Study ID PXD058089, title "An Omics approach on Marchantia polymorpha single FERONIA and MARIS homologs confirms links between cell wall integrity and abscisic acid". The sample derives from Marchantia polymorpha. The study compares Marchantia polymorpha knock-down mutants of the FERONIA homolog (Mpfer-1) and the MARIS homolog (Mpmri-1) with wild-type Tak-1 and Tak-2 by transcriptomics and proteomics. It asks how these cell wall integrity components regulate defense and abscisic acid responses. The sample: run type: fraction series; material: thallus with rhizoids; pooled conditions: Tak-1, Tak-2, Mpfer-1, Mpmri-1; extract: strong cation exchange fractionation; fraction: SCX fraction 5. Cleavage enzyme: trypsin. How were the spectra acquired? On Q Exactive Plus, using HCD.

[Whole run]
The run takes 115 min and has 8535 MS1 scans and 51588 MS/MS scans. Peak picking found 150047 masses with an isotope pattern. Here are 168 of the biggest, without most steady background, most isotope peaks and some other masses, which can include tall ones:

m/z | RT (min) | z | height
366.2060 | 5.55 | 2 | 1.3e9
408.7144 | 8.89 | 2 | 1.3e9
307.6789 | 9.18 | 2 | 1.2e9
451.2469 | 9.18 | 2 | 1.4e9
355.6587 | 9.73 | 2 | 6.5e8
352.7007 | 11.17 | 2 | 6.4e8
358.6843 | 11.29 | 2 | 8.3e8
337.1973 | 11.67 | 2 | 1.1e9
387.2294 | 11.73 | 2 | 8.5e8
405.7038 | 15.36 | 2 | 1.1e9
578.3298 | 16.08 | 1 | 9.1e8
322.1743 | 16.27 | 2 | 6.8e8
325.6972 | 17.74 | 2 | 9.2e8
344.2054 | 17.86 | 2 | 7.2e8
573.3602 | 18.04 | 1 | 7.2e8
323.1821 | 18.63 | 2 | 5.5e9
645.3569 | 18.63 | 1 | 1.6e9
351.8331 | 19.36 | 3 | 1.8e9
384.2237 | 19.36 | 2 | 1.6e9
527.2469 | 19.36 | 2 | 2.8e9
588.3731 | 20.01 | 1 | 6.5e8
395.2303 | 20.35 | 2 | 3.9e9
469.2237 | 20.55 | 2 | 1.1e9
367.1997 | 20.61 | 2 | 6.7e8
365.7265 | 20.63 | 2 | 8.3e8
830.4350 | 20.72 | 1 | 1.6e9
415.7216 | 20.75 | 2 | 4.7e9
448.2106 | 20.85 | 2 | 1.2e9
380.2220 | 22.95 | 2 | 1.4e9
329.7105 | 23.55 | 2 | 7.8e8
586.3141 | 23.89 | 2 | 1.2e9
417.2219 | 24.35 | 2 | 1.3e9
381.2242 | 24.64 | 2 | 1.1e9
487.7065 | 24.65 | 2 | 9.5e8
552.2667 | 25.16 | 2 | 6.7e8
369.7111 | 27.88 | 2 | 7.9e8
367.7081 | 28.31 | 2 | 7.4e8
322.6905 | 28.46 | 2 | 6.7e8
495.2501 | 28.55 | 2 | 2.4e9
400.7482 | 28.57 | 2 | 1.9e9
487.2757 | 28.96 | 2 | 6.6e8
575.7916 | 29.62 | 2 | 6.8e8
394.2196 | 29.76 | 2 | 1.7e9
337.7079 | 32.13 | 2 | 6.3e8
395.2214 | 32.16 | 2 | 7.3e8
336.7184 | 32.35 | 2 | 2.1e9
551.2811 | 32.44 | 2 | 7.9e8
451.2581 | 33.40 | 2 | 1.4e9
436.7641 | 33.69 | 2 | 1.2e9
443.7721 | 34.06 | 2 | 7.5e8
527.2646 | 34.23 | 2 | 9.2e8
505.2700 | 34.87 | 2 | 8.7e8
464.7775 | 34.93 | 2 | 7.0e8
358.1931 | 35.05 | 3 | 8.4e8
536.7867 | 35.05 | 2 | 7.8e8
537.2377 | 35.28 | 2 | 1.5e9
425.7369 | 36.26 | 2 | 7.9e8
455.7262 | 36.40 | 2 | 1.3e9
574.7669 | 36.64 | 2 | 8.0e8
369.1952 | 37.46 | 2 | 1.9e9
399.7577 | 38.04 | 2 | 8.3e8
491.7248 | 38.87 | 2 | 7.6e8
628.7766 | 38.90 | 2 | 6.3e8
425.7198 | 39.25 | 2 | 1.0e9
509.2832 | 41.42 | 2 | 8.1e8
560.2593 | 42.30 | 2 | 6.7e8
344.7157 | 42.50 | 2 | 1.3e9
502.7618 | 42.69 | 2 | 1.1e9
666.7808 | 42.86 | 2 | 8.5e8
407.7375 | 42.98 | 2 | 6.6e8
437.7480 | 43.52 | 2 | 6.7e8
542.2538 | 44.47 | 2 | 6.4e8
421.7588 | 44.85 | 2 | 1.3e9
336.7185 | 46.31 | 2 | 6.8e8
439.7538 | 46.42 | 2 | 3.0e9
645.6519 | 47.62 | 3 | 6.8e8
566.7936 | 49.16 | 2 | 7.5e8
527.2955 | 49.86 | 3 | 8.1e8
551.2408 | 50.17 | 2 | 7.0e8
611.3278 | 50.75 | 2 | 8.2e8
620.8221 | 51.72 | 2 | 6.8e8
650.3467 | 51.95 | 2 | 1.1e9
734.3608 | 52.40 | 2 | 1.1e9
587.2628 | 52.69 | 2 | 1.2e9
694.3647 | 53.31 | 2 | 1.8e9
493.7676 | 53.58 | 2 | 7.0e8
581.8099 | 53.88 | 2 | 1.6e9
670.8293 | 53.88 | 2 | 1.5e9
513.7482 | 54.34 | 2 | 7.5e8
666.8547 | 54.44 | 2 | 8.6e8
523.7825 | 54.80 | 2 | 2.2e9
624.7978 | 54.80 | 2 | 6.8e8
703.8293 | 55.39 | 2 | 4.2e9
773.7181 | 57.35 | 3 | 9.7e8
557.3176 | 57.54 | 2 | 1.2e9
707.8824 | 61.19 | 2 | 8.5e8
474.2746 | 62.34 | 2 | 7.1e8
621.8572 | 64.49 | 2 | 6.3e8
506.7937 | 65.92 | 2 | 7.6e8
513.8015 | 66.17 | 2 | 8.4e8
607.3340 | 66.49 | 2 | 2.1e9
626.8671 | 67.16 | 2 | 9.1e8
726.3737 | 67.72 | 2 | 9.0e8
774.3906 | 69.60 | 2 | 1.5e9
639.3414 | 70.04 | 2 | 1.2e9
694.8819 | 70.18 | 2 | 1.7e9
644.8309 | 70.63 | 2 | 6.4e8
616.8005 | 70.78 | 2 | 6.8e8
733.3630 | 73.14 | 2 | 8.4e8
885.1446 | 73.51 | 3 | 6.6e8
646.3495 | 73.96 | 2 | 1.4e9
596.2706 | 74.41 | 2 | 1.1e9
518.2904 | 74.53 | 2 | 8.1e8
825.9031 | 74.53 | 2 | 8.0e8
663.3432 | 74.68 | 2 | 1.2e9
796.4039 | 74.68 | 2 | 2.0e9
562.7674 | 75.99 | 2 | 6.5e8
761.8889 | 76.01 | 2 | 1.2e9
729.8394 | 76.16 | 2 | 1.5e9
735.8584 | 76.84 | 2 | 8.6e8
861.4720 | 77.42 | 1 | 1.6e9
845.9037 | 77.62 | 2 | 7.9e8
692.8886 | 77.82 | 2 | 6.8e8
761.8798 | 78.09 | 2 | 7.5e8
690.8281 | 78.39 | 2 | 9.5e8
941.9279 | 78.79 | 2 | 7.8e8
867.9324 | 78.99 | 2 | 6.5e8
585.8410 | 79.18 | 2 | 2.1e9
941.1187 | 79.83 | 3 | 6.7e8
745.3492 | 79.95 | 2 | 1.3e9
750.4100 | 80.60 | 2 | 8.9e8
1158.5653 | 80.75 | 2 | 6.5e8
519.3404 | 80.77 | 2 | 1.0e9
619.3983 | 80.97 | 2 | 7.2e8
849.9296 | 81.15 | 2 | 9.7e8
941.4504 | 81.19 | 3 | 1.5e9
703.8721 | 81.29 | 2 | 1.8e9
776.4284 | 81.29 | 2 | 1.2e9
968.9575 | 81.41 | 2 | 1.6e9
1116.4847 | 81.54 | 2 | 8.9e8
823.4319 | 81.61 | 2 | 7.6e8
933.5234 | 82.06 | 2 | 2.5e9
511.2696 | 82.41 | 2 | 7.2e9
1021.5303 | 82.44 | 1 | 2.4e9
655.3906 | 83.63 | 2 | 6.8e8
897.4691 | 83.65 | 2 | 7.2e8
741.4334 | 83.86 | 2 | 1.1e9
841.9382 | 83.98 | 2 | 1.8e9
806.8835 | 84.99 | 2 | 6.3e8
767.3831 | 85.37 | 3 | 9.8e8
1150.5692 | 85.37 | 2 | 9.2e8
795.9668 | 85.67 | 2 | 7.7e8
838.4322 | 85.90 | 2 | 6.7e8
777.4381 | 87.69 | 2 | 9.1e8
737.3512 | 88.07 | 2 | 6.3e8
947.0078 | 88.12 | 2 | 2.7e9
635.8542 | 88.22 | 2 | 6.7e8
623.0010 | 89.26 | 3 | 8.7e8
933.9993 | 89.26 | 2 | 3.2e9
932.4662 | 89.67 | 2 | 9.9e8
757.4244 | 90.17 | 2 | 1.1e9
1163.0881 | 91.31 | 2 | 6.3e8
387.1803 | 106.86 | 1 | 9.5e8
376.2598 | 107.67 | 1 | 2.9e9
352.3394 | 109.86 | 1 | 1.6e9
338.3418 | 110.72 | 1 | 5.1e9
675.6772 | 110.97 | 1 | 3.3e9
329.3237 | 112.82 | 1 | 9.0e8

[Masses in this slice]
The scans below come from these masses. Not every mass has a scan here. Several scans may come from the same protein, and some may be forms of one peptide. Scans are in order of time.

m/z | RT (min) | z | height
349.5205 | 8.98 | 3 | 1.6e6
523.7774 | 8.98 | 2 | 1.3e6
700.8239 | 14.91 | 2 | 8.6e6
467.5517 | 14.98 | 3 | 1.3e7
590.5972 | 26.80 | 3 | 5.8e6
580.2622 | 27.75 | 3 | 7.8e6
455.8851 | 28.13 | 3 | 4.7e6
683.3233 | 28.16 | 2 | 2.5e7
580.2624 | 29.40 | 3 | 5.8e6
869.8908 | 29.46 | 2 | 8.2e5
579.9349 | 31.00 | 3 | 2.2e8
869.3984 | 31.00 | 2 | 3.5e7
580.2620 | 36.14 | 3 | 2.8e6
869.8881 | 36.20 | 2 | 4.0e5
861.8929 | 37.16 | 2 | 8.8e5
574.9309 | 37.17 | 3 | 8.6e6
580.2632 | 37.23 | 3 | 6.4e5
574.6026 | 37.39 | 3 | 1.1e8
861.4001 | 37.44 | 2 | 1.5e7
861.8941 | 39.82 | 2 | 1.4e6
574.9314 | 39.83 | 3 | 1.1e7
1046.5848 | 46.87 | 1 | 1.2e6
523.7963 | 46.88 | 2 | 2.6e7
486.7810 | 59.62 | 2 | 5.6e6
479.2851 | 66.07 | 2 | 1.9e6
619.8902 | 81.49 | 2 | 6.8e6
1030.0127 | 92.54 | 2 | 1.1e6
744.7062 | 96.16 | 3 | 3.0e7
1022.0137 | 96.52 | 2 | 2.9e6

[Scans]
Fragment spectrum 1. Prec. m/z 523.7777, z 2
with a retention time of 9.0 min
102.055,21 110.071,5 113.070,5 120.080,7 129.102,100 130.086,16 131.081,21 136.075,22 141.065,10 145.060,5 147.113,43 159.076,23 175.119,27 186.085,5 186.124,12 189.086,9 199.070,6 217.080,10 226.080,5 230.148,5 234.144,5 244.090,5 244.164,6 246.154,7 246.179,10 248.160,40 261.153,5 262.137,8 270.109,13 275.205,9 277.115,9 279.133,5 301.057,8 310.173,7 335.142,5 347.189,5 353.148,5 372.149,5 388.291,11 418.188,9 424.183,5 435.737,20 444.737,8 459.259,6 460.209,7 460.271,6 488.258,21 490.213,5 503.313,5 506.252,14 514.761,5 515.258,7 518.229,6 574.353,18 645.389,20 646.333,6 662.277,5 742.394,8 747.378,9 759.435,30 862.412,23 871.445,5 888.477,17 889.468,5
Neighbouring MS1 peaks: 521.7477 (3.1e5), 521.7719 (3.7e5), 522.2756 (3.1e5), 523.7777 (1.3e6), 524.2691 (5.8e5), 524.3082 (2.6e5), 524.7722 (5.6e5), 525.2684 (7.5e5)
Annotated peaks:
  147.11 y_1
  275.21 y_2
  388.29 y_3
  503.31 y_4
  574.35 y_5
  645.39 y_6
  759.44 y_7
  888.48 y_8
  444.74 y_8^2+
  488.26 y_9^2+
  159.08 b_2
  129.10 y_1-H2O
  130.09 y_1-NH3
  871.45 y_8-NH3
  435.74 y_8-H2O^2+
  141.07 b_2-H2O
  270.11 b_3-H2O
  131.08 a_2
  515.26 parent-NH3^2+
  372.15 internal NAAD
  102.06 imm E
Likeliest peptide: ASENAADLKK
Reliability: high, 99%
Other candidates: none
Protein: F-ATPase gamma subunit (Mp_5g19870, A0AAF6BK76)

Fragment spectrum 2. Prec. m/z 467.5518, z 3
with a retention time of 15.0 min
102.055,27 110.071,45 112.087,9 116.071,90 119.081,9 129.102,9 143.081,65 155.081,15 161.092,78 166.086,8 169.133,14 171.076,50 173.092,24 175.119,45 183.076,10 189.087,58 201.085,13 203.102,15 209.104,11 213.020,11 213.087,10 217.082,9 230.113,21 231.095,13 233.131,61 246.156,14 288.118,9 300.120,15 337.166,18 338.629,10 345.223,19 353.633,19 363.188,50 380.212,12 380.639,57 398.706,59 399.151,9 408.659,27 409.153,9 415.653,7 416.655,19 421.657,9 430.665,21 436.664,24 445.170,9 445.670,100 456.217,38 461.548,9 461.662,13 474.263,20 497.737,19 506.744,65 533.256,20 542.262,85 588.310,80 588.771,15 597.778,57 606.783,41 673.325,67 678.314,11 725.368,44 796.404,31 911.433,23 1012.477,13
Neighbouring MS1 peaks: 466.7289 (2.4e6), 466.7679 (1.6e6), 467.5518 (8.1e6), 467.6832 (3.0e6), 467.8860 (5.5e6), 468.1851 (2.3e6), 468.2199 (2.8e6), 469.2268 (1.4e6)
Annotated peaks:
  175.12 y_1
  246.16 y_2
  345.22 y_3
  474.26 y_4
  588.31 y_5
  725.37 y_6
  363.19 y_6^2+
  796.40 y_7
  398.71 y_7^2+
  911.43 y_8
  456.22 y_8^2+
  1012.48 y_9
  506.74 y_9^2+
  542.26 y_10^2+
  606.78 y_11^2+
  189.09 b_2
  497.74 y_9-H2O^2+
  533.26 y_10-H2O^2+
  597.78 y_11-H2O^2+
  171.08 b_2-H2O
  300.12 b_3-H2O
  161.09 a_2
  461.55 parent-H2O^3+
  155.08 internal AT-H2O
  173.09 internal AT
  183.08 internal EA-H2O
  201.09 internal EA
  203.10 internal TE-CO
  209.10 internal AH
  213.09 internal TE-H2O
  217.08 internal TD
  231.10 internal TE
  288.12 internal ATD
  102.06 imm E
  110.07 imm H
  112.09 imm R-NH3
Likeliest peptide: STEATDAHNEVAR
Reliability: high, 99%
Other candidates: none
Protein: Uncharacterized protein (AXG93_2482s1100, A0A176VDK1)

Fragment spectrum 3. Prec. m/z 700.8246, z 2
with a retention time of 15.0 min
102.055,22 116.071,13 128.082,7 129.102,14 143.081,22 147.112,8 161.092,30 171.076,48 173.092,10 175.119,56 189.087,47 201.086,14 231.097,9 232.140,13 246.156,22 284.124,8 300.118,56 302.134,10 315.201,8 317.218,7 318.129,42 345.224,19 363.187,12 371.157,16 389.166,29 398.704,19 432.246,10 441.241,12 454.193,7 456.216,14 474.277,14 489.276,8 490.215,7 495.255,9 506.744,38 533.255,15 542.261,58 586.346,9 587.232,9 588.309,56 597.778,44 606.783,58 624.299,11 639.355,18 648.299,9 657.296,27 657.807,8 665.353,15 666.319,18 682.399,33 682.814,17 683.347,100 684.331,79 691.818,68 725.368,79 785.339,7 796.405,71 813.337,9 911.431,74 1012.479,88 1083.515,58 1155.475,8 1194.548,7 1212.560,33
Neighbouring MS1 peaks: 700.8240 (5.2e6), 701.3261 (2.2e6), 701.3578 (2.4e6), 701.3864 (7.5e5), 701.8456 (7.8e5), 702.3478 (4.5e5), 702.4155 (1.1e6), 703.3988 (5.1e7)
Same neutral mass as scan 2, in a different charge state and at about the same time. The peaks in common include that scan's y_7, y_7^2+, y_8, y_8^2+, y_9, y_9^2+, y_10^2+ and y_11^2+.
Annotated peaks:
  175.12 y_1
  246.16 y_2
  345.22 y_3
  588.31 y_5
  725.37 y_6
  363.19 y_6^2+
  796.41 y_7
  398.70 y_7^2+
  911.43 y_8
  456.22 y_8^2+
  1012.48 y_9
  506.74 y_9^2+
  1083.52 y_10
  542.26 y_10^2+
  1212.56 y_11
  606.78 y_11^2+
  189.09 b_2
  318.13 b_3
  389.17 b_4
  490.22 b_5
  813.34 b_8
  533.26 y_10-H2O^2+
  1194.55 y_11-H2O
  597.78 y_11-H2O^2+
  648.30 y_12-H2O^2+
  171.08 b_2-H2O
  300.12 b_3-H2O
  371.16 b_4-H2O
  587.23 b_6-H2O
  161.09 a_2
  785.34 a_8
  691.82 parent-H2O^2+
  173.09 internal AT
  201.09 internal EA
  231.10 internal TE
  284.12 internal TEA-H2O
  302.13 internal TEA
  102.06 imm E
Likeliest peptide: STEATDAHNEVAR
Reliability: high, 99%
Other candidates: none
Protein: Uncharacterized protein (AXG93_2482s1100, A0A176VDK1)

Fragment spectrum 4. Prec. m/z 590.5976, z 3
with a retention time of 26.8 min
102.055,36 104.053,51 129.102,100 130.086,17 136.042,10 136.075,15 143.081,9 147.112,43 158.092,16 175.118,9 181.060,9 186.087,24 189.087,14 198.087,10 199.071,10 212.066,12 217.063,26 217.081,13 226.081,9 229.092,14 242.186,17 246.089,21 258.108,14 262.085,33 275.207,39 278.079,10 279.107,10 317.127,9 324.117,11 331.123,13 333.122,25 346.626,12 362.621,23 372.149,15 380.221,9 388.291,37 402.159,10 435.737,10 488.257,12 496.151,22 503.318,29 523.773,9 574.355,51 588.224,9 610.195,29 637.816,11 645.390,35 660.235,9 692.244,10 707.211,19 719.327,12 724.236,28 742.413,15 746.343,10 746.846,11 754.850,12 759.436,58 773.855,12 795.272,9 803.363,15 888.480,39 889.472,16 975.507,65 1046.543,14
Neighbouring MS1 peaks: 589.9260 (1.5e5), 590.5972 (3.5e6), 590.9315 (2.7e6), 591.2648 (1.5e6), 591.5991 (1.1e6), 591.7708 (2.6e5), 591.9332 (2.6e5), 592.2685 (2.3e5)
Relative to scan 1, this peptide measures about 723.23 Da heavier. Shared peaks include that scan's y_2, y_3, y_4, y_5, y_6, y_7, y_8 and y_9^2+.
Annotated peaks:
  147.11 y_1
  275.21 y_2
  388.29 y_3
  503.32 y_4
  574.36 y_5
  645.39 y_6
  759.44 y_7
  380.22 y_7^2+
  888.48 y_8
  975.51 y_9
  488.26 y_9^2+
  1046.54 y_10
  523.77 y_10^2+
  637.82 y_12^2+
  719.33 y_13^2+
  754.85 y_14^2+
  262.09 b_2
  333.12 b_3
  496.15 b_4
  610.20 b_5
  724.24 b_6
  795.27 b_7
  129.10 y_1-H2O
  130.09 y_1-NH3
  742.41 y_7-NH3
  435.74 y_8-H2O^2+
  746.34 y_14-NH3^2+
  803.36 y_15-NH3^2+
  198.09 b_2-CH4SO
  660.24 b_6-CH4SO
  707.21 b_6-NH3
  143.08 internal AA
  158.09 internal NA-CO
  186.09 internal NA
  189.09 internal SE-CO
  199.07 internal SE-H2O
  217.08 internal SE
  229.09 internal NN
  242.19 internal LK
  258.11 internal AAD
  278.08 internal M[Dioxidation]N
  331.12 internal SEN
  372.15 internal NAAD
  402.16 internal NASE
  102.06 imm E
  104.05 imm M
  746.85 y_14-NH3^2+ isotope
Likeliest peptide: M[Oxidation]NAM[Dioxidation]NNASENAADLKK
Reliability: fairly high, 90%
Other candidates: none
Protein: F-ATPase gamma subunit (Mp_5g19870, A0AAF6BK76)

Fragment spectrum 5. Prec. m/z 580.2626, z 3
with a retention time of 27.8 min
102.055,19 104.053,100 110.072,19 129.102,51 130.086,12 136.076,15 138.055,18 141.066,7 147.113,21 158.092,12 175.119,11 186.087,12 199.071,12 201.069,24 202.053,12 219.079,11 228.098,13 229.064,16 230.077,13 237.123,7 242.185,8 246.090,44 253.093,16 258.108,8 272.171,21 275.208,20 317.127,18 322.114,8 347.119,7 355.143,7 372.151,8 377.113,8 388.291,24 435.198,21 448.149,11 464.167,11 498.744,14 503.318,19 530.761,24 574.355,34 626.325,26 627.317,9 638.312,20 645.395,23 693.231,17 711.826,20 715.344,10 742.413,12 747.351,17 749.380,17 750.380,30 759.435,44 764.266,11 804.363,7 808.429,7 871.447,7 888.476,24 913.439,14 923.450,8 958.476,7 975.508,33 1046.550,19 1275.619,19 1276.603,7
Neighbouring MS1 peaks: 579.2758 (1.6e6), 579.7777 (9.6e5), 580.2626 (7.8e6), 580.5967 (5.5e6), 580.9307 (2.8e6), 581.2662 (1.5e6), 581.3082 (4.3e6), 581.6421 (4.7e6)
Against scan 4, this peptide measures about 31.01 Da lighter. Shared peaks include that scan's y_3, y_4, y_5, y_6, y_7, y_8, y_9 and y_10. Shifted by that mass: scan 4's b_6 to 693.23, b_7 to 764.27.
Annotated peaks:
  147.11 y_1
  275.21 y_2
  388.29 y_3
  503.32 y_4
  574.36 y_5
  645.40 y_6
  759.44 y_7
  888.48 y_8
  975.51 y_9
  1046.55 y_10
  1275.62 y_12
  638.31 y_12^2+
  711.83 y_13^2+
  747.35 y_14^2+
  804.36 y_15^2+
  246.09 b_2
  317.13 b_3
  464.17 b_4
  693.23 b_6
  764.27 b_7
  129.10 y_1-H2O
  130.09 y_1-NH3
  742.41 y_7-NH3
  871.45 y_8-NH3
  958.48 y_9-NH3
  715.34 y_14-CH4SO^2+
  229.06 b_2-NH3
  158.09 internal NA-CO
  186.09 internal NA
  219.08 internal AM[Oxidation]
  230.08 internal NN[Deamidated]
  242.19 internal LK
  258.11 internal AAD
  372.15 internal NAAD
  377.11 internal M[Oxidation]NN[Deamidated]
  448.15 internal AM[Oxidation]NN[Deamidated]
  102.06 imm E
  104.05 imm M
Likeliest peptide: MNAM[Oxidation]NN[Deamidated]ASENAADLKK
Reliability: medium, 65%
Other candidates: MNAM[Oxidation]N[Deamidated]NASENAADLKK, very low, 30%
Protein: F-ATPase gamma subunit (Mp_5g19870, A0AAF6BK76)

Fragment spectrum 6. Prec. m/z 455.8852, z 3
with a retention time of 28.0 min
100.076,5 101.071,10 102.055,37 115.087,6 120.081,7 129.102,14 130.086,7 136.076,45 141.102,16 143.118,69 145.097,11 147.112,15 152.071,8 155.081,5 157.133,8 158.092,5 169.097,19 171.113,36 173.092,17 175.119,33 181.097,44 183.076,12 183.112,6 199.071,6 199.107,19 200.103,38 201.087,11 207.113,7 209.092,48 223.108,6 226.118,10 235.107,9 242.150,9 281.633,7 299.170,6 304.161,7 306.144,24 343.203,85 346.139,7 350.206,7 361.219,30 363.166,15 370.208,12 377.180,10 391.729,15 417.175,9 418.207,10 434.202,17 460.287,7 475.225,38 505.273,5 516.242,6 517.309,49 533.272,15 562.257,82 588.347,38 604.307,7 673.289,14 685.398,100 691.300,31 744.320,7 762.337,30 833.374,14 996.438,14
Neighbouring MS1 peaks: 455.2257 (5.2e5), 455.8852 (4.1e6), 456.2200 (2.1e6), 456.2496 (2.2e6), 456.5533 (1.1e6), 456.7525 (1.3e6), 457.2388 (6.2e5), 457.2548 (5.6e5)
Annotated peaks:
  175.12 y_1
  304.16 y_2
  418.21 y_3
  475.23 y_4
  562.26 y_5
  281.63 y_5^2+
  691.30 y_6
  762.34 y_7
  833.37 y_8
  996.44 y_9
  171.11 b_2
  242.15 b_3
  370.21 b_4
  533.27 b_5
  604.31 b_6
  158.09 y_1-NH3
  673.29 y_6-H2O
  744.32 y_7-H2O
  516.24 b_5-NH3
  143.12 a_2
  505.27 a_5
  299.17 internal VAQ
  306.14 internal YAA
  363.17 internal AQY
  434.20 internal AQYA
  101.07 imm Q
  102.06 imm E
  136.08 imm Y
Likeliest peptide: AVAQYAAESGNER
Reliability: high, 99%
Other candidates: none
Protein: DUF7880 domain-containing protein (AXG93_3163s1040, A0A176VSR7)

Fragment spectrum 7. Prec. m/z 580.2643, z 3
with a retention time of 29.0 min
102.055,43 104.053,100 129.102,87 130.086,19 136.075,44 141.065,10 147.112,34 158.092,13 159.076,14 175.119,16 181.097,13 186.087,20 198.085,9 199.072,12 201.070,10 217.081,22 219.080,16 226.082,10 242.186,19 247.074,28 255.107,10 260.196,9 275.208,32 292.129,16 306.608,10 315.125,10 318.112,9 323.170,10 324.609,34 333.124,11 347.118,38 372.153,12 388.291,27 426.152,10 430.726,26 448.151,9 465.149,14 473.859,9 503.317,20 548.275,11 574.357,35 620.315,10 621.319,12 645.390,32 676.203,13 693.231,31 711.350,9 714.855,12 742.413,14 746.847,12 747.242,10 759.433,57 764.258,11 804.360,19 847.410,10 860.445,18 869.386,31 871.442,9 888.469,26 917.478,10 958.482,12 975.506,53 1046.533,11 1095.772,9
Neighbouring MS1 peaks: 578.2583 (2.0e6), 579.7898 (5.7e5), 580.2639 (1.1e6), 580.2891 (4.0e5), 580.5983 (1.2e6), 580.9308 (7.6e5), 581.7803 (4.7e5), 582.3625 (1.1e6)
Against scan 4, the neutral mass is about 31.00 Da lighter. Shared peaks include that scan's y_3, y_4, y_5, y_6, y_7, y_8, y_9 and y_10. Moved by the same mass: that scan's b_4 to 465.15, b_6 to 693.23, b_7 to 764.26.
Annotated peaks:
  147.11 y_1
  275.21 y_2
  388.29 y_3
  503.32 y_4
  574.36 y_5
  645.39 y_6
  759.43 y_7
  888.47 y_8
  975.51 y_9
  1046.53 y_10
  711.35 y_13^2+
  746.85 y_14^2+
  804.36 y_15^2+
  247.07 b_2
  318.11 b_3
  465.15 b_4
  693.23 b_6
  764.26 b_7
  129.10 y_1-H2O
  130.09 y_1-NH3
  742.41 y_7-NH3
  871.44 y_8-NH3
  958.48 y_9-NH3
  714.86 y_14-CH4SO^2+
  676.20 b_6-NH3
  747.24 b_7-NH3
  219.08 a_2
  141.07 internal AS-H2O
  158.09 internal NA-CO
  159.08 internal AS
  186.09 internal NA
  199.07 internal SE-H2O
  217.08 internal SE
  242.19 internal LK
  333.12 internal AM[Oxidation]N
  372.15 internal NAAD
  448.15 internal N[Deamidated]AM[Oxidation]N
  102.06 imm E
  104.05 imm M
Likeliest peptide: MN[Deamidated]AM[Oxidation]NNASENAADLKK
Reliability: high, 98%
Other candidates: none
Protein: F-ATPase gamma subunit (Mp_5g19870, A0AAF6BK76)

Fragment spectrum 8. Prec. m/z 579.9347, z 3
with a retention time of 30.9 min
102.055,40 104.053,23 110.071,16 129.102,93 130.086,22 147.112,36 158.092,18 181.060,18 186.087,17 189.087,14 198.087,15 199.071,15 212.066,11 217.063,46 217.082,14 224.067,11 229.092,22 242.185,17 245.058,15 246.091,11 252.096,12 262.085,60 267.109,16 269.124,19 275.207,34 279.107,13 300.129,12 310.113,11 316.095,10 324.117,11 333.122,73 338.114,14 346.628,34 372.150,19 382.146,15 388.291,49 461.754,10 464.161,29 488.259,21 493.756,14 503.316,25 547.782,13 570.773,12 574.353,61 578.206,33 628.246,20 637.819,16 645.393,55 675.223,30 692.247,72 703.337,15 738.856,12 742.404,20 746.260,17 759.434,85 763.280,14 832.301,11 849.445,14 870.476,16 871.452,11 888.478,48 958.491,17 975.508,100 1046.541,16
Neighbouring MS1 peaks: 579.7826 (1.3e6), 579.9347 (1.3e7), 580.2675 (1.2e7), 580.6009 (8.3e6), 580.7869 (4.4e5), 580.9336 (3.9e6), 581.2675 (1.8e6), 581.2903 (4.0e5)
Compared with scan 7, the neutral mass is about 0.99 Da lighter. Shared peaks include that scan's y_3, y_4, y_5, y_6, y_7, y_8, y_9 and y_10. Shifted by that mass: that scan's b_4 to 464.16, b_6 to 692.25, b_7 to 763.28.
Annotated peaks:
  147.11 y_1
  275.21 y_2
  388.29 y_3
  503.32 y_4
  574.35 y_5
  645.39 y_6
  759.43 y_7
  888.48 y_8
  975.51 y_9
  488.26 y_9^2+
  1046.54 y_10
  637.82 y_12^2+
  703.34 y_13^2+
  738.86 y_14^2+
  262.09 b_2
  333.12 b_3
  464.16 b_4
  578.21 b_5
  692.25 b_6
  763.28 b_7
  129.10 y_1-H2O
  130.09 y_1-NH3
  742.40 y_7-NH3
  871.45 y_8-NH3
  958.49 y_9-NH3
  198.09 b_2-CH4SO
  245.06 b_2-NH3
  269.12 b_3-CH4SO
  316.10 b_3-NH3
  628.25 b_6-CH4SO
  675.22 b_6-NH3
  746.26 b_7-NH3
  832.30 b_8-H2O
  158.09 internal NA-CO
  186.09 internal NA
  189.09 internal SE-CO
  199.07 internal SE-H2O
  217.08 internal SE
  229.09 internal NN
  242.19 internal LK
  246.09 internal MN
  300.13 internal NNA
  372.15 internal NAAD
  102.06 imm E
  104.05 imm M
Likeliest peptide: M[Oxidation]NAMNNASENAADLKK
Reliability: high, 99%
Other candidates: none
Protein: F-ATPase gamma subunit (Mp_5g19870, A0AAF6BK76)

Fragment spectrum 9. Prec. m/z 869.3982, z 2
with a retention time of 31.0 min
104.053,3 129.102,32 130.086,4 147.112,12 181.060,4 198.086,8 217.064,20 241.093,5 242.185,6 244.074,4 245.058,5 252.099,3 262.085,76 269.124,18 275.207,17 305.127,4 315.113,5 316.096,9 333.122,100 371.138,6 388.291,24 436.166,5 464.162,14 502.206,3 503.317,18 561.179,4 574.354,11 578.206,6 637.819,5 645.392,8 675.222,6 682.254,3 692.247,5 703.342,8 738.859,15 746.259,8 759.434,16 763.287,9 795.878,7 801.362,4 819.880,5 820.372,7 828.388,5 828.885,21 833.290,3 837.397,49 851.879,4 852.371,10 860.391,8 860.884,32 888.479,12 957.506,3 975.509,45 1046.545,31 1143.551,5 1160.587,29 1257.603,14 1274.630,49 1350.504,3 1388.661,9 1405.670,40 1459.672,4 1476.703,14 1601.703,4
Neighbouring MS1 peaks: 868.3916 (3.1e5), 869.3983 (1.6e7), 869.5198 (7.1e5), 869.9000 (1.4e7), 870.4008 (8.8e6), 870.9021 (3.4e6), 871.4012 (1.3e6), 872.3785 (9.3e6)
The same neutral mass as scan 8, at another charge and at about the same time. The peaks in common include that scan's y_6, y_7, y_8, y_9, y_10, y_12^2+, y_13^2+ and y_14^2+.
Annotated peaks:
  147.11 y_1
  275.21 y_2
  388.29 y_3
  503.32 y_4
  574.35 y_5
  645.39 y_6
  759.43 y_7
  888.48 y_8
  975.51 y_9
  1046.55 y_10
  1160.59 y_11
  1274.63 y_12
  637.82 y_12^2+
  1405.67 y_13
  703.34 y_13^2+
  1476.70 y_14
  738.86 y_14^2+
  795.88 y_15^2+
  262.09 b_2
  333.12 b_3
  464.16 b_4
  578.21 b_5
  692.25 b_6
  763.29 b_7
  1350.50 b_13
  129.10 y_1-H2O
  130.09 y_1-NH3
  957.51 y_9-H2O
  1143.55 y_11-NH3
  1257.60 y_12-NH3
  1459.67 y_14-NH3
  198.09 b_2-CH4SO
  244.07 b_2-H2O
  245.06 b_2-NH3
  269.12 b_3-CH4SO
  315.11 b_3-H2O
  316.10 b_3-NH3
  561.18 b_5-NH3
  675.22 b_6-NH3
  746.26 b_7-NH3
  833.29 b_8-NH3
  305.13 a_3
  436.17 a_4
  837.40 parent-CH4SO^2+
  860.39 parent-H2O^2+
  860.88 parent-NH3^2+
  242.19 internal LK
  104.05 imm M
Likeliest peptide: M[Oxidation]NAMNNASENAADLKK
Reliability: high, 99%
Other candidates: none
Protein: F-ATPase gamma subunit (Mp_5g19870, A0AAF6BK76)

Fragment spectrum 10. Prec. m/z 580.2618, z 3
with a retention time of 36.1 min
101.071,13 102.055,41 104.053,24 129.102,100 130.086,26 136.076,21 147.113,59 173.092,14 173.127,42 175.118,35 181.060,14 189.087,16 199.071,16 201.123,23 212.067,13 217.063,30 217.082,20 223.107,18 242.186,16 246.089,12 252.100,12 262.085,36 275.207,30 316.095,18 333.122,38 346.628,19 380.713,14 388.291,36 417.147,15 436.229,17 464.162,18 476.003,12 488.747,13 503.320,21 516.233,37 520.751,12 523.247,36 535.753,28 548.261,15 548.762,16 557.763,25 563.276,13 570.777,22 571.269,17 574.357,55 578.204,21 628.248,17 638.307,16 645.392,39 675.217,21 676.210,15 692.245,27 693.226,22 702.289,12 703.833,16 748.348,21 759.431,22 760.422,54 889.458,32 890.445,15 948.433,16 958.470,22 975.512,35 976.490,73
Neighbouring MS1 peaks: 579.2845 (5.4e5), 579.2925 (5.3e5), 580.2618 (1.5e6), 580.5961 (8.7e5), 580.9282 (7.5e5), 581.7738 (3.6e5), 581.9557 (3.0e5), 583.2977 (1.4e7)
Same precursor as scan 7, but 7 min later. A modification may sit on another residue here, which would move the fragments between the two sites. Shared peaks include scan 7's y_1, y_2, y_3, y_4, y_5 and y_6.
Annotated peaks:
  147.11 y_1
  275.21 y_2
  388.29 y_3
  503.32 y_4
  574.36 y_5
  645.39 y_6
  760.42 y_7
  380.71 y_7^2+
  889.46 y_8
  976.49 y_9
  488.75 y_9^2+
  638.31 y_12^2+
  703.83 y_13^2+
  262.09 b_2
  333.12 b_3
  464.16 b_4
  578.20 b_5
  692.25 b_6
  129.10 y_1-H2O
  130.09 y_1-NH3
  436.23 y_8-H2O^2+
  958.47 y_9-H2O
  316.10 b_3-NH3
  628.25 b_6-CH4SO
  675.22 b_6-NH3
  189.09 internal SE-CO
  199.07 internal SE-H2O
  217.08 internal SE
  242.19 internal LK
  246.09 internal MN
  102.06 imm E
  104.05 imm M
Likeliest peptide: M[Oxidation]NAMNNASEN[Deamidated]AADLKK
Reliability: high, 99%
Other candidates: none
Protein: F-ATPase gamma subunit (Mp_5g19870, A0AAF6BK76)

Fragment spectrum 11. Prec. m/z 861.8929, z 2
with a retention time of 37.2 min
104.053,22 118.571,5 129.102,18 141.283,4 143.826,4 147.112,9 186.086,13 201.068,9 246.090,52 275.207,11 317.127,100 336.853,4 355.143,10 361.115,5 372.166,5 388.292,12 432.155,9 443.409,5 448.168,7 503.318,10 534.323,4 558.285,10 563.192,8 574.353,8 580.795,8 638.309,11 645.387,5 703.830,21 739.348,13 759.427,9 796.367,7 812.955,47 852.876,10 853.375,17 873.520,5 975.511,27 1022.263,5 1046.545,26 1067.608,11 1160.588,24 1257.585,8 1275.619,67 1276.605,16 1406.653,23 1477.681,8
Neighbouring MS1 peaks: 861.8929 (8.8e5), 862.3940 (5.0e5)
Compared with scan 10, the neutral mass is about 15.99 Da lighter. The peaks in common include that scan's y_1, y_2, y_3, y_4, y_5, y_6, y_12^2+ and y_13^2+. Moved by the same mass: scan 10's b_2 to 246.09, b_3 to 317.13, b_4 to 448.17.
Annotated peaks:
  147.11 y_1
  275.21 y_2
  388.29 y_3
  503.32 y_4
  574.35 y_5
  645.39 y_6
  759.43 y_7
  975.51 y_9
  1046.55 y_10
  1160.59 y_11
  580.80 y_11^2+
  1275.62 y_12
  638.31 y_12^2+
  1406.65 y_13
  703.83 y_13^2+
  1477.68 y_14
  739.35 y_14^2+
  796.37 y_15^2+
  246.09 b_2
  317.13 b_3
  448.17 b_4
  563.19 b_5
  129.10 y_1-H2O
  852.88 parent-H2O^2+
  853.38 parent-NH3^2+
  186.09 internal NA
  361.12 internal MN[Deamidated]N
  432.16 internal NAMN[Deamidated]
  104.05 imm M
Likeliest peptide: MNAMN[Deamidated]NASENAADLKK
Reliability: high, 99%
Other candidates: none
Protein: F-ATPase gamma subunit (Mp_5g19870, A0AAF6BK76)

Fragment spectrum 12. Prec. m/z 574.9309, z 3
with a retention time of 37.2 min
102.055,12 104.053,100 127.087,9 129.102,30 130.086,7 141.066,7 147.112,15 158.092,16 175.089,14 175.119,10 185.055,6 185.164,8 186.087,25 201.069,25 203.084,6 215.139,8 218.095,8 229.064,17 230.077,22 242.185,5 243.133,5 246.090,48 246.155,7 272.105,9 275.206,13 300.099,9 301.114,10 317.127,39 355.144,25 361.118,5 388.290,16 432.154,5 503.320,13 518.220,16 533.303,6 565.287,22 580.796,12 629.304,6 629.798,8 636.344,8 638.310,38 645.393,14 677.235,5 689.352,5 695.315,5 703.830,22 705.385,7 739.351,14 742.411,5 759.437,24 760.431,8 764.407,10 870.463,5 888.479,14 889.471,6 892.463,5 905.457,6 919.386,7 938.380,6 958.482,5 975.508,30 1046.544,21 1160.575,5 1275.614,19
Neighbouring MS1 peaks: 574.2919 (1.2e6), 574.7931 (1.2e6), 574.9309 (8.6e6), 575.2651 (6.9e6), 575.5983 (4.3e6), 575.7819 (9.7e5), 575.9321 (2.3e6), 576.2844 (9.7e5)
Same neutral mass as scan 11, at another charge and at about the same time. Shared peaks include that scan's y_7, y_9, y_10, y_11^2+, y_12, y_12^2+, y_13^2+ and y_14^2+.
Annotated peaks:
  147.11 y_1
  275.21 y_2
  388.29 y_3
  503.32 y_4
  645.39 y_6
  759.44 y_7
  888.48 y_8
  975.51 y_9
  1046.54 y_10
  580.80 y_11^2+
  1275.61 y_12
  638.31 y_12^2+
  703.83 y_13^2+
  739.35 y_14^2+
  246.09 b_2
  317.13 b_3
  677.24 b_6
  129.10 y_1-H2O
  130.09 y_1-NH3
  742.41 y_7-NH3
  870.46 y_8-H2O
  958.48 y_9-NH3
  629.30 y_12-H2O^2+
  629.80 y_12-NH3^2+
  695.32 y_13-NH3^2+
  229.06 b_2-NH3
  300.10 b_3-NH3
  218.10 a_2
  158.09 internal NA-CO
  175.09 internal AM-CO
  186.09 internal NA
  203.08 internal AM
  230.08 internal N[Deamidated]N
  242.19 internal LK
  301.11 internal N[Deamidated]NA
  361.12 internal MN[Deamidated]N
  432.15 internal NAMN[Deamidated]
  102.06 imm E
  104.05 imm M
Likeliest peptide: MNAMN[Deamidated]NASENAADLKK
Reliability: fairly high, 90%
Other candidates: MNAMNN[Deamidated]ASENAADLKK, very low, 5%
Protein: F-ATPase gamma subunit (Mp_5g19870, A0AAF6BK76)

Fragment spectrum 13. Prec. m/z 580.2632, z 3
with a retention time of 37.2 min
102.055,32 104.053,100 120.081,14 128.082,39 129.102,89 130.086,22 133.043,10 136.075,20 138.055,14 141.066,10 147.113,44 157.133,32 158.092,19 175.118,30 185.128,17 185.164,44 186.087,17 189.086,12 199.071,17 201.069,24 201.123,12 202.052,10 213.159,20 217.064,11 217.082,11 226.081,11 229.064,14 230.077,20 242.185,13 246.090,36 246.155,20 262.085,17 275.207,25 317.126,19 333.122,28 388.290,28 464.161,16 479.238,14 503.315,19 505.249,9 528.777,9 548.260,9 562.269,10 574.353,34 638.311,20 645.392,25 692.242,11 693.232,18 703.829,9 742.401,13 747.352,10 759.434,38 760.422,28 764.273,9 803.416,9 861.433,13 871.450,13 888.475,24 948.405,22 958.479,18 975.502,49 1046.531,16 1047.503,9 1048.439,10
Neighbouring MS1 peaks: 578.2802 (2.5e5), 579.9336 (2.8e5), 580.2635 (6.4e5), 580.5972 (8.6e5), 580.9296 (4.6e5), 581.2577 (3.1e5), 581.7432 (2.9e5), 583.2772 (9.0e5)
Same precursor as scan 7, but 8 min later. A modification may sit on another residue here, which would move the fragments between the two sites. Recurring here: scan 7's y_2, y_3, y_4, y_5, y_6, y_7, y_8 and y_9.
Annotated peaks:
  147.11 y_1
  275.21 y_2
  388.29 y_3
  503.32 y_4
  574.35 y_5
  645.39 y_6
  759.43 y_7
  888.48 y_8
  975.50 y_9
  638.31 y_12^2+
  747.35 y_14^2+
  246.09 b_2
  317.13 b_3
  464.16 b_4
  693.23 b_6
  764.27 b_7
  129.10 y_1-H2O
  130.09 y_1-NH3
  742.40 y_7-NH3
  871.45 y_8-NH3
  958.48 y_9-NH3
  229.06 b_2-NH3
  158.09 internal NA-CO
  186.09 internal NA
  189.09 internal SE-CO
  199.07 internal SE-H2O
  217.08 internal SE
  230.08 internal NN[Deamidated]
  242.19 internal LK
  262.09 internal M[Oxidation]N
  333.12 internal NAM[Oxidation]
  102.06 imm E
  104.05 imm M
Likeliest peptide: MNAM[Oxidation]NN[Deamidated]ASENAADLKK
Reliability: low, 50%
Other candidates: MNAM[Oxidation]N[Deamidated]NASENAADLKK, very low, 35%; M[Oxidation]NAMNN[Deamidated]ASENAADLKK, very low, 15%
Protein: F-ATPase gamma subunit (Mp_5g19870, A0AAF6BK76)

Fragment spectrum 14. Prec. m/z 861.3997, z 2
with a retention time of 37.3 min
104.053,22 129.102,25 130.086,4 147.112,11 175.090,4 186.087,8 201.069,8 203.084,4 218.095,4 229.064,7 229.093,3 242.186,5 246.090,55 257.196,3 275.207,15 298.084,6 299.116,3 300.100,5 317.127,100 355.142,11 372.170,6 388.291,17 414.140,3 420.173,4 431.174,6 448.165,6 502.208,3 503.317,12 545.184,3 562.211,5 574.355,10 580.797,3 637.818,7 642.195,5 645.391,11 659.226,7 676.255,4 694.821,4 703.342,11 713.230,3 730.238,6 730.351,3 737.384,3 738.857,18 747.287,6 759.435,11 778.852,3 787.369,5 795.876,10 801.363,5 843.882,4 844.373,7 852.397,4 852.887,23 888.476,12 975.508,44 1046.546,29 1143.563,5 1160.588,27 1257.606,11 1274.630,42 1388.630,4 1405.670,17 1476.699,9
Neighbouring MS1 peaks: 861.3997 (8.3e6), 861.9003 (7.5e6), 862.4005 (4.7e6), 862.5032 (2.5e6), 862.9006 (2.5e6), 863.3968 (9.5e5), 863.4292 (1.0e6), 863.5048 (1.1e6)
Against scan 12, this peptide measures about 0.99 Da lighter. The peaks in common include scan 12's y_3, y_4, y_6, y_7, y_8, y_9, y_10 and y_11^2+. Moved by the same mass, divided by the ion's charge: scan 12's b_6 to 676.26, y_12 to 1274.63, y_12^2+ to 637.82, y_13^2+ to 703.34, y_14^2+ to 738.86.
Annotated peaks:
  147.11 y_1
  275.21 y_2
  388.29 y_3
  503.32 y_4
  574.36 y_5
  645.39 y_6
  759.44 y_7
  888.48 y_8
  975.51 y_9
  1046.55 y_10
  1160.59 y_11
  580.80 y_11^2+
  1274.63 y_12
  637.82 y_12^2+
  1405.67 y_13
  703.34 y_13^2+
  1476.70 y_14
  738.86 y_14^2+
  795.88 y_15^2+
  246.09 b_2
  317.13 b_3
  448.17 b_4
  562.21 b_5
  676.26 b_6
  747.29 b_7
  129.10 y_1-H2O
  130.09 y_1-NH3
  257.20 y_2-H2O
  1143.56 y_11-NH3
  1257.61 y_12-NH3
  694.82 y_13-NH3^2+
  730.35 y_14-NH3^2+
  787.37 y_15-NH3^2+
  229.06 b_2-NH3
  299.12 b_3-H2O
  300.10 b_3-NH3
  545.18 b_5-NH3
  659.23 b_6-NH3
  218.10 a_2
  420.17 a_4
  852.40 parent-H2O^2+
  852.89 parent-NH3^2+
  175.09 internal AM-CO
  186.09 internal NA
  203.08 internal AM
  229.09 internal NN
  242.19 internal LK
  104.05 imm M
Likeliest peptide: MNAMNNASENAADLKK
Reliability: high, 99%
Other candidates: none
Protein: F-ATPase gamma subunit (Mp_5g19870, A0AAF6BK76)

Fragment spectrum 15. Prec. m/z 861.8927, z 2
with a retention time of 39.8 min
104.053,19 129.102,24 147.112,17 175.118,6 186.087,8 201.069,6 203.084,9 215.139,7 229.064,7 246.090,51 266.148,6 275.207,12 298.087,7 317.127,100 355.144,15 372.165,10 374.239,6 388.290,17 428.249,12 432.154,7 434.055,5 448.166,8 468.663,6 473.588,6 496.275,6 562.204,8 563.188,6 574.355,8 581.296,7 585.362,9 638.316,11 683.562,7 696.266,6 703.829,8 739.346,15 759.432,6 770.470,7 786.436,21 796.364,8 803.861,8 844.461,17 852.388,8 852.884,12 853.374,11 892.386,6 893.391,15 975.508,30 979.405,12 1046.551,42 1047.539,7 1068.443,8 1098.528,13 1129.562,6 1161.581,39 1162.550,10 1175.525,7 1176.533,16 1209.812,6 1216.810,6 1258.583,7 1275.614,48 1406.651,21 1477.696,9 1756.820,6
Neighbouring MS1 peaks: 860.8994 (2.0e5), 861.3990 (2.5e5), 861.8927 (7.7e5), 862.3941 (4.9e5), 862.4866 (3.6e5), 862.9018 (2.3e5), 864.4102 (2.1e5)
The same neutral mass as scan 12, at another charge, but 3 min later. A modification may sit on another residue here, which would move the fragments between the two sites. The peaks in common include that scan's y_3, y_7, y_9, y_10, y_12, y_12^2+, y_13^2+ and y_14^2+.
Annotated peaks:
  147.11 y_1
  275.21 y_2
  388.29 y_3
  574.36 y_5
  759.43 y_7
  975.51 y_9
  1046.55 y_10
  1161.58 y_11
  581.30 y_11^2+
  1275.61 y_12
  638.32 y_12^2+
  1406.65 y_13
  703.83 y_13^2+
  1477.70 y_14
  739.35 y_14^2+
  796.36 y_15^2+
  246.09 b_2
  317.13 b_3
  448.17 b_4
  562.20 b_5
  129.10 y_1-H2O
  1258.58 y_12-NH3
  229.06 b_2-NH3
  852.88 parent-H2O^2+
  853.37 parent-NH3^2+
  186.09 internal NA
  203.08 internal AM
  428.25 internal ADLK
  432.15 internal AMNN[Deamidated]
  104.05 imm M
Likeliest peptide: MNAMNN[Deamidated]ASENAADLKK
Reliability: high, 98%
Other candidates: none
Protein: F-ATPase gamma subunit (Mp_5g19870, A0AAF6BK76)

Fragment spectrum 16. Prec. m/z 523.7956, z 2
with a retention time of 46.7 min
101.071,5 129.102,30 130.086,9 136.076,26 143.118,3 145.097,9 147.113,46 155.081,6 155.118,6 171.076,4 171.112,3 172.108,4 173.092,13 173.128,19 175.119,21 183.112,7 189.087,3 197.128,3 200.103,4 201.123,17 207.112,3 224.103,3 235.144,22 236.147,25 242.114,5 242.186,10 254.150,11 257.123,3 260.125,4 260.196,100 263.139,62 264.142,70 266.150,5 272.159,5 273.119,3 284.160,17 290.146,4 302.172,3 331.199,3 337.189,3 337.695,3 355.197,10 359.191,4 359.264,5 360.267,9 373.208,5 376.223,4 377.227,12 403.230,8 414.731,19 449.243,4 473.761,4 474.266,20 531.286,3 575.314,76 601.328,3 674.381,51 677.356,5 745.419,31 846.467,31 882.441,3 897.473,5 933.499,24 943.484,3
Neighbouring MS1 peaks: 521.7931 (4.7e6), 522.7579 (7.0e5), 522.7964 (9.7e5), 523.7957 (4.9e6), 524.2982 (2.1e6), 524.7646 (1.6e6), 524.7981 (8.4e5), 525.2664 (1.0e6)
Annotated peaks:
  175.12 y_1
  290.15 y_2
  403.23 y_3
  474.27 y_4
  575.31 y_5
  674.38 y_6
  337.70 y_6^2+
  745.42 y_7
  846.47 y_8
  933.50 y_9
  201.12 b_2
  302.17 b_3
  373.21 b_4
  273.12 y_2-NH3
  414.73 y_8-H2O^2+
  183.11 b_2-H2O
  284.16 b_3-H2O
  355.20 b_4-H2O
  173.13 a_2
  242.11 internal STA-H2O
  254.15 internal TAV-H2O
  260.13 internal STA
  272.16 internal TAV
  359.19 internal STAV
Likeliest peptide: LSTAVTAIDR
Reliability: high, 99%
Other candidates: none
Protein: DUF7880 domain-containing protein (AXG93_3163s1040, A0A176VSR7)

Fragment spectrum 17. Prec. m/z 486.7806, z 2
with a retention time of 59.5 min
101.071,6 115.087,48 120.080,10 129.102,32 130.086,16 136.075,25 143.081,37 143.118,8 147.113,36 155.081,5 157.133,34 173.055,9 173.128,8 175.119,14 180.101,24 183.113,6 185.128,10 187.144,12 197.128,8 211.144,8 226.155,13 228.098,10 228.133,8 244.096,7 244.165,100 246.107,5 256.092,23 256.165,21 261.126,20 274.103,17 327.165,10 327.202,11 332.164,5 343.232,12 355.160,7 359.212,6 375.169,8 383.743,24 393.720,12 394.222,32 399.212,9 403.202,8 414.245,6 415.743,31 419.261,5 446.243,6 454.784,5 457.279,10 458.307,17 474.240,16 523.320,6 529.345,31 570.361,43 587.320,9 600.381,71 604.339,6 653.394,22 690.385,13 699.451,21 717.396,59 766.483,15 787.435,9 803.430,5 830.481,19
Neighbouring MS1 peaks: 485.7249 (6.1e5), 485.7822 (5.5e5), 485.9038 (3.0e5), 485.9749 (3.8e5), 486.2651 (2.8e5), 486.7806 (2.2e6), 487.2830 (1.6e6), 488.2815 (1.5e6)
Annotated peaks:
  147.11 y_1
  244.17 y_2
  343.23 y_3
  457.28 y_4
  570.36 y_5
  717.40 y_6
  830.48 y_7
  415.74 y_7^2+
  143.08 b_2
  256.17 b_3
  403.20 b_4
  129.10 y_1-H2O
  130.09 y_1-NH3
  226.16 y_2-H2O
  653.39 y_6-CH4SO
  766.48 y_7-CH4SO
  383.74 y_7-CH4SO^2+
  115.09 a_2
  454.78 parent-CH4SO^2+
  327.20 internal LNV
  332.16 internal ALM[Oxidation]
  375.17 internal M[Oxidation]LN
  474.24 internal M[Oxidation]LNV
Likeliest peptide: AALM[Oxidation]LNVPK
Reliability: high, 99%
Other candidates: none
Protein: Uncharacterized protein (AXG93_2482s1100, A0A176VDK1)

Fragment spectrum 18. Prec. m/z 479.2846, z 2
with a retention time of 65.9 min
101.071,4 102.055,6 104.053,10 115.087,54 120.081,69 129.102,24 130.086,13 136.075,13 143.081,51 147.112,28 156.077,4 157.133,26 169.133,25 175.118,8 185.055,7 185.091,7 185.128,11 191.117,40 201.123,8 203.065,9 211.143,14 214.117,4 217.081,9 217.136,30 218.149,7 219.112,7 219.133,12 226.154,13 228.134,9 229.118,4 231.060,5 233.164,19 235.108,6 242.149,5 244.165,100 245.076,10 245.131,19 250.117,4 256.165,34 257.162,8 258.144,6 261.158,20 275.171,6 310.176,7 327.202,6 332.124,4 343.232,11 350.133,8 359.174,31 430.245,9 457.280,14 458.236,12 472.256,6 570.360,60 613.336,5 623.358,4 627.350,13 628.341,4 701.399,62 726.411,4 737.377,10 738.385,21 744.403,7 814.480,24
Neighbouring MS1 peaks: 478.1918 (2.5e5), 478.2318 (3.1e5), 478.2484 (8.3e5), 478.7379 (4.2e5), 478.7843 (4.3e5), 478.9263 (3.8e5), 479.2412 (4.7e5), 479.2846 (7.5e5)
Annotated peaks:
  147.11 y_1
  244.17 y_2
  343.23 y_3
  457.28 y_4
  570.36 y_5
  701.40 y_6
  814.48 y_7
  143.08 b_2
  256.17 b_3
  129.10 y_1-H2O
  130.09 y_1-NH3
  226.15 y_2-H2O
  115.09 a_2
  157.13 internal AL-CO
  185.13 internal AL
  214.12 internal NV
  217.14 internal LM-CO
  228.13 internal LN
  245.13 internal LM
  327.20 internal LNV
  359.17 internal MLN
  472.26 internal LMLN
  104.05 imm M
Likeliest peptide: AALMLNVPK at M+1
Reliability: high, 99%
Other candidates: none
Protein: Uncharacterized protein (AXG93_2482s1100, A0A176VDK1)

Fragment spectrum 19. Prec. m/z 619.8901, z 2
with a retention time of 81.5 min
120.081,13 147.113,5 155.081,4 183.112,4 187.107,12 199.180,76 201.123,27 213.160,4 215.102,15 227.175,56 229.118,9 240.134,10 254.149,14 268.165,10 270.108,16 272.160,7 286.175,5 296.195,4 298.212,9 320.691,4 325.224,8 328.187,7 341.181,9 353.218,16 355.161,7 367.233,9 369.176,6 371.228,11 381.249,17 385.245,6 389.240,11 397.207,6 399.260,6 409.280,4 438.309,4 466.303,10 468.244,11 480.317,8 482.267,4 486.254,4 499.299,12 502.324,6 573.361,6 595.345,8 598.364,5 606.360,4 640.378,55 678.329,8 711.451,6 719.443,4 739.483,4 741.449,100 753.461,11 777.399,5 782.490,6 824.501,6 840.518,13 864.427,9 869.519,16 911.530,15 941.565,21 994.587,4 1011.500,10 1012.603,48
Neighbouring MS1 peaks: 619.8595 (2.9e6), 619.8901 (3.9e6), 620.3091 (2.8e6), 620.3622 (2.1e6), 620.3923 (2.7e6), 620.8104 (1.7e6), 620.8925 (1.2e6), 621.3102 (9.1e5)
Annotated peaks:
  147.11 y_1
  389.24 y_3
  502.32 y_4
  573.36 y_5
  741.45 y_7
  371.23 y_7^2+
  840.52 y_8
  941.57 y_9
  1012.60 y_10
  227.18 b_2
  298.21 b_3
  399.26 b_4
  994.59 y_10-H2O
  381.25 b_4-H2O
  480.32 b_5-H2O
  719.44 b_8-H2O
  199.18 a_2
  183.11 internal TV-H2O
  201.12 internal TV
  240.13 internal PAA
  254.15 internal ATV-H2O
  268.17 internal VPA
  272.16 internal ATV
  286.18 internal LAT
  353.22 internal PAAI
  385.25 internal LATV
  466.30 internal PAAIL
  595.35 internal PAAILE
Likeliest peptide: LLATVPAAILEK
Reliability: high, 99%
Other candidates: none
Protein: DUF7880 domain-containing protein (AXG93_3163s1040, A0A176VSR7)

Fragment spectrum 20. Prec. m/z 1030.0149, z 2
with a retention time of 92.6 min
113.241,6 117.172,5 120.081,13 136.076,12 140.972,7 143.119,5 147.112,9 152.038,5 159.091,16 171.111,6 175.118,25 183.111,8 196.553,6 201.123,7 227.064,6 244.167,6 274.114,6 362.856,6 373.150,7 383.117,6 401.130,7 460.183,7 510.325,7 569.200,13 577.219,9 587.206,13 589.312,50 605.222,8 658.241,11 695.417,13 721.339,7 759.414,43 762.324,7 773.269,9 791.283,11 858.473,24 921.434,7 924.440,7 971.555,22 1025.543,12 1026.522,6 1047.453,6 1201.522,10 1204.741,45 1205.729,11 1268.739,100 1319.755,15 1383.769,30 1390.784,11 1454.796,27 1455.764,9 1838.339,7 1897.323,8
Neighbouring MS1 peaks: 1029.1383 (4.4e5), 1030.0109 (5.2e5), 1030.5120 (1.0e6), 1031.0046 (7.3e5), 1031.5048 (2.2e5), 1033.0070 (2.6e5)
Annotated peaks:
  175.12 y_1
  589.31 y_5
  759.41 y_7
  858.47 y_8
  971.56 y_9
  1268.74 y_12
  1383.77 y_13
  1454.80 y_14
  605.22 b_5
  791.28 b_7
  1201.52 b_11
  695.42 y_7-CH4SO
  1204.74 y_12-CH4SO
  1319.76 y_13-CH4SO
  227.06 b_2-H2O
  401.13 b_4-H2O
  587.21 b_5-H2O
  658.24 b_6-H2O
  773.27 b_7-H2O
  577.22 a_5
  143.12 internal GL-CO
  171.11 internal GL
  183.11 internal SL-H2O
  201.12 internal SL
  373.15 internal WAD
  460.18 internal SWAD
  510.33 internal PSLLV
  159.09 imm W
Likeliest peptide: EDSSWADPSLLVGLPM[Oxidation]AVR
Reliability: fairly high, 90%
Other candidates: none
Protein: a variant or close relative of Uncharacterized protein (AXG93_2482s1100, A0A176VDK1)

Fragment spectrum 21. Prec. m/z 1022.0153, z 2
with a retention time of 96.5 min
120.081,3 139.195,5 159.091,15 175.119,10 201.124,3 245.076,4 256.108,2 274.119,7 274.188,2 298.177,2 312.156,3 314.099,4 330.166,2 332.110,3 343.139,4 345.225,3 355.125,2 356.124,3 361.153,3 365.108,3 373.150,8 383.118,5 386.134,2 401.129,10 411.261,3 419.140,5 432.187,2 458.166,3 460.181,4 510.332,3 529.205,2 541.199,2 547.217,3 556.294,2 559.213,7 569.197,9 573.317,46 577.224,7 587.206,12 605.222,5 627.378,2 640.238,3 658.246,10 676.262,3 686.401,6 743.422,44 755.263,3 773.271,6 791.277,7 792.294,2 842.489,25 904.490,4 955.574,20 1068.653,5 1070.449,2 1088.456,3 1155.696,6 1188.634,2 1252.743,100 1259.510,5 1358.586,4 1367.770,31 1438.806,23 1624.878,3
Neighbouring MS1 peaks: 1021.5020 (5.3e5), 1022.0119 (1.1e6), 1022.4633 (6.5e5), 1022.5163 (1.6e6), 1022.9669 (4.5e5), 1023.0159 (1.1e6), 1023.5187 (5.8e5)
Relative to scan 20, this peptide measures about 16.00 Da lighter. The peaks in common include that scan's b_5, b_7 and y_1. Moved by the same mass: scan 20's y_5 to 573.32, y_7 to 743.42, y_8 to 842.49, y_9 to 955.57, y_12 to 1252.74.
Annotated peaks:
  175.12 y_1
  274.19 y_2
  345.23 y_3
  573.32 y_5
  686.40 y_6
  743.42 y_7
  842.49 y_8
  955.57 y_9
  1068.65 y_10
  1155.70 y_11
  1252.74 y_12
  1367.77 y_13
  1438.81 y_14
  1624.88 y_15
  245.08 b_2
  332.11 b_3
  419.14 b_4
  605.22 b_5
  676.26 b_6
  791.28 b_7
  1088.46 b_10
  556.29 y_5-NH3
  314.10 b_3-H2O
  401.13 b_4-H2O
  587.21 b_5-H2O
  658.25 b_6-H2O
  773.27 b_7-H2O
  1070.45 b_10-H2O
  577.22 a_5
  201.12 internal SL
  256.11 internal SW-H2O
  274.12 internal SW
  298.18 internal PSL
  343.14 internal SSW-H2O
  361.15 internal SSW
  373.15 internal WAD
  411.26 internal PSLL
  432.19 internal SSWA
  460.18 internal SWAD
  159.09 imm W
Likeliest peptide: EDSSWADPSLLVGLPMAVR
Reliability: high, 99%
Other candidates: none
Protein: a variant or close relative of Uncharacterized protein (AXG93_2482s1100, A0A176VDK1)

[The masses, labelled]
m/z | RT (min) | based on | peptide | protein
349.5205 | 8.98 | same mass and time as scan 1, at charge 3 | ASENAADLKK | F-ATPase gamma subunit (A0AAF6BK76)
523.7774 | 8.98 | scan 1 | ASENAADLKK | F-ATPase gamma subunit (A0AAF6BK76)
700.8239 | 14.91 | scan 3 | STEATDAHNEVAR | Uncharacterized protein (A0A176VDK1)
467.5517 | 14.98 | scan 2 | STEATDAHNEVAR | Uncharacterized protein (A0A176VDK1)
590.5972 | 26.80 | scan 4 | M[Oxidation]NAM[Dioxidation]NNASENAADLKK | F-ATPase gamma subunit (A0AAF6BK76)
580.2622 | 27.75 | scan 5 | MNAM[Oxidation]NN[Deamidated]ASENAADLKK (site uncertain) | F-ATPase gamma subunit (A0AAF6BK76)
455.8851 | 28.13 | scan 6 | AVAQYAAESGNER | DUF7880 domain-containing protein (A0A176VSR7)
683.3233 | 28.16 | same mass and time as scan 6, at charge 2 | AVAQYAAESGNER | DUF7880 domain-containing protein (A0A176VSR7)
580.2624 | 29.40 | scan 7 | MN[Deamidated]AM[Oxidation]NNASENAADLKK | F-ATPase gamma subunit (A0AAF6BK76)
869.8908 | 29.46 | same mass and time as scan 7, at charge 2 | MN[Deamidated]AM[Oxidation]NNASENAADLKK | F-ATPase gamma subunit (A0AAF6BK76)
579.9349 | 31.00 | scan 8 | M[Oxidation]NAMNNASENAADLKK | F-ATPase gamma subunit (A0AAF6BK76)
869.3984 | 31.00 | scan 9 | M[Oxidation]NAMNNASENAADLKK | F-ATPase gamma subunit (A0AAF6BK76)
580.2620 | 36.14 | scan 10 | M[Oxidation]NAMNNASEN[Deamidated]AADLKK | F-ATPase gamma subunit (A0AAF6BK76)
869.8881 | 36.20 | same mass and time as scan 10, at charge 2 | M[Oxidation]NAMNNASEN[Deamidated]AADLKK | F-ATPase gamma subunit (A0AAF6BK76)
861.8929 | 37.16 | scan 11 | MNAMN[Deamidated]NASENAADLKK | F-ATPase gamma subunit (A0AAF6BK76)
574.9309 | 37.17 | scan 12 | MNAMN[Deamidated]NASENAADLKK (site uncertain) | F-ATPase gamma subunit (A0AAF6BK76)
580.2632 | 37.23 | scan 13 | MNAM[Oxidation]NN[Deamidated]ASENAADLKK (site uncertain) | F-ATPase gamma subunit (A0AAF6BK76)
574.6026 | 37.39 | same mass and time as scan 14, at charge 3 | MNAMNNASENAADLKK | F-ATPase gamma subunit (A0AAF6BK76)
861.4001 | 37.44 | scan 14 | MNAMNNASENAADLKK | F-ATPase gamma subunit (A0AAF6BK76)
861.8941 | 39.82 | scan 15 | MNAMNN[Deamidated]ASENAADLKK | F-ATPase gamma subunit (A0AAF6BK76)
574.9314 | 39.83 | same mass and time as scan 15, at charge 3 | MNAMNN[Deamidated]ASENAADLKK | F-ATPase gamma subunit (A0AAF6BK76)
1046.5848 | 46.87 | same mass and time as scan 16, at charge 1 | LSTAVTAIDR | DUF7880 domain-containing protein (A0A176VSR7)
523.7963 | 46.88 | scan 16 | LSTAVTAIDR | DUF7880 domain-containing protein (A0A176VSR7)
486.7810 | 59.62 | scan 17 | AALM[Oxidation]LNVPK | Uncharacterized protein (A0A176VDK1)
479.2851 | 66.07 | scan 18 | AALMLNVPK at M+1 | Uncharacterized protein (A0A176VDK1)
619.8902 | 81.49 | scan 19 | LLATVPAAILEK | DUF7880 domain-containing protein (A0A176VSR7)
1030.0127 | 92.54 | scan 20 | EDSSWADPSLLVGLPM[Oxidation]AVR | a variant or close relative of Uncharacterized protein (A0A176VDK1)
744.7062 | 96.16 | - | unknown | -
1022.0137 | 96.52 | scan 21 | EDSSWADPSLLVGLPMAVR | a variant or close relative of Uncharacterized protein (A0A176VDK1)

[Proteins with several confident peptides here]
- Scans 1, 4, 5, 7, 8, 9, 10, 11, 12, 13, 14 and 15: 2 peptides of F-ATPase gamma subunit (Mp_5g19870, A0AAF6BK76). These scans cover residues 340-355 of its 384 residues.
- Scans 2, 3, 17, 18, 20 and 21: 3 peptides of Uncharacterized protein (AXG93_2482s1100, A0A176VDK1) or of its close relatives.
- Scans 6, 16 and 19: 3 peptides of DUF7880 domain-containing protein (AXG93_3163s1040, A0A176VSR7). These scans cover residues 182-194 and 232-253 of its 265 residues.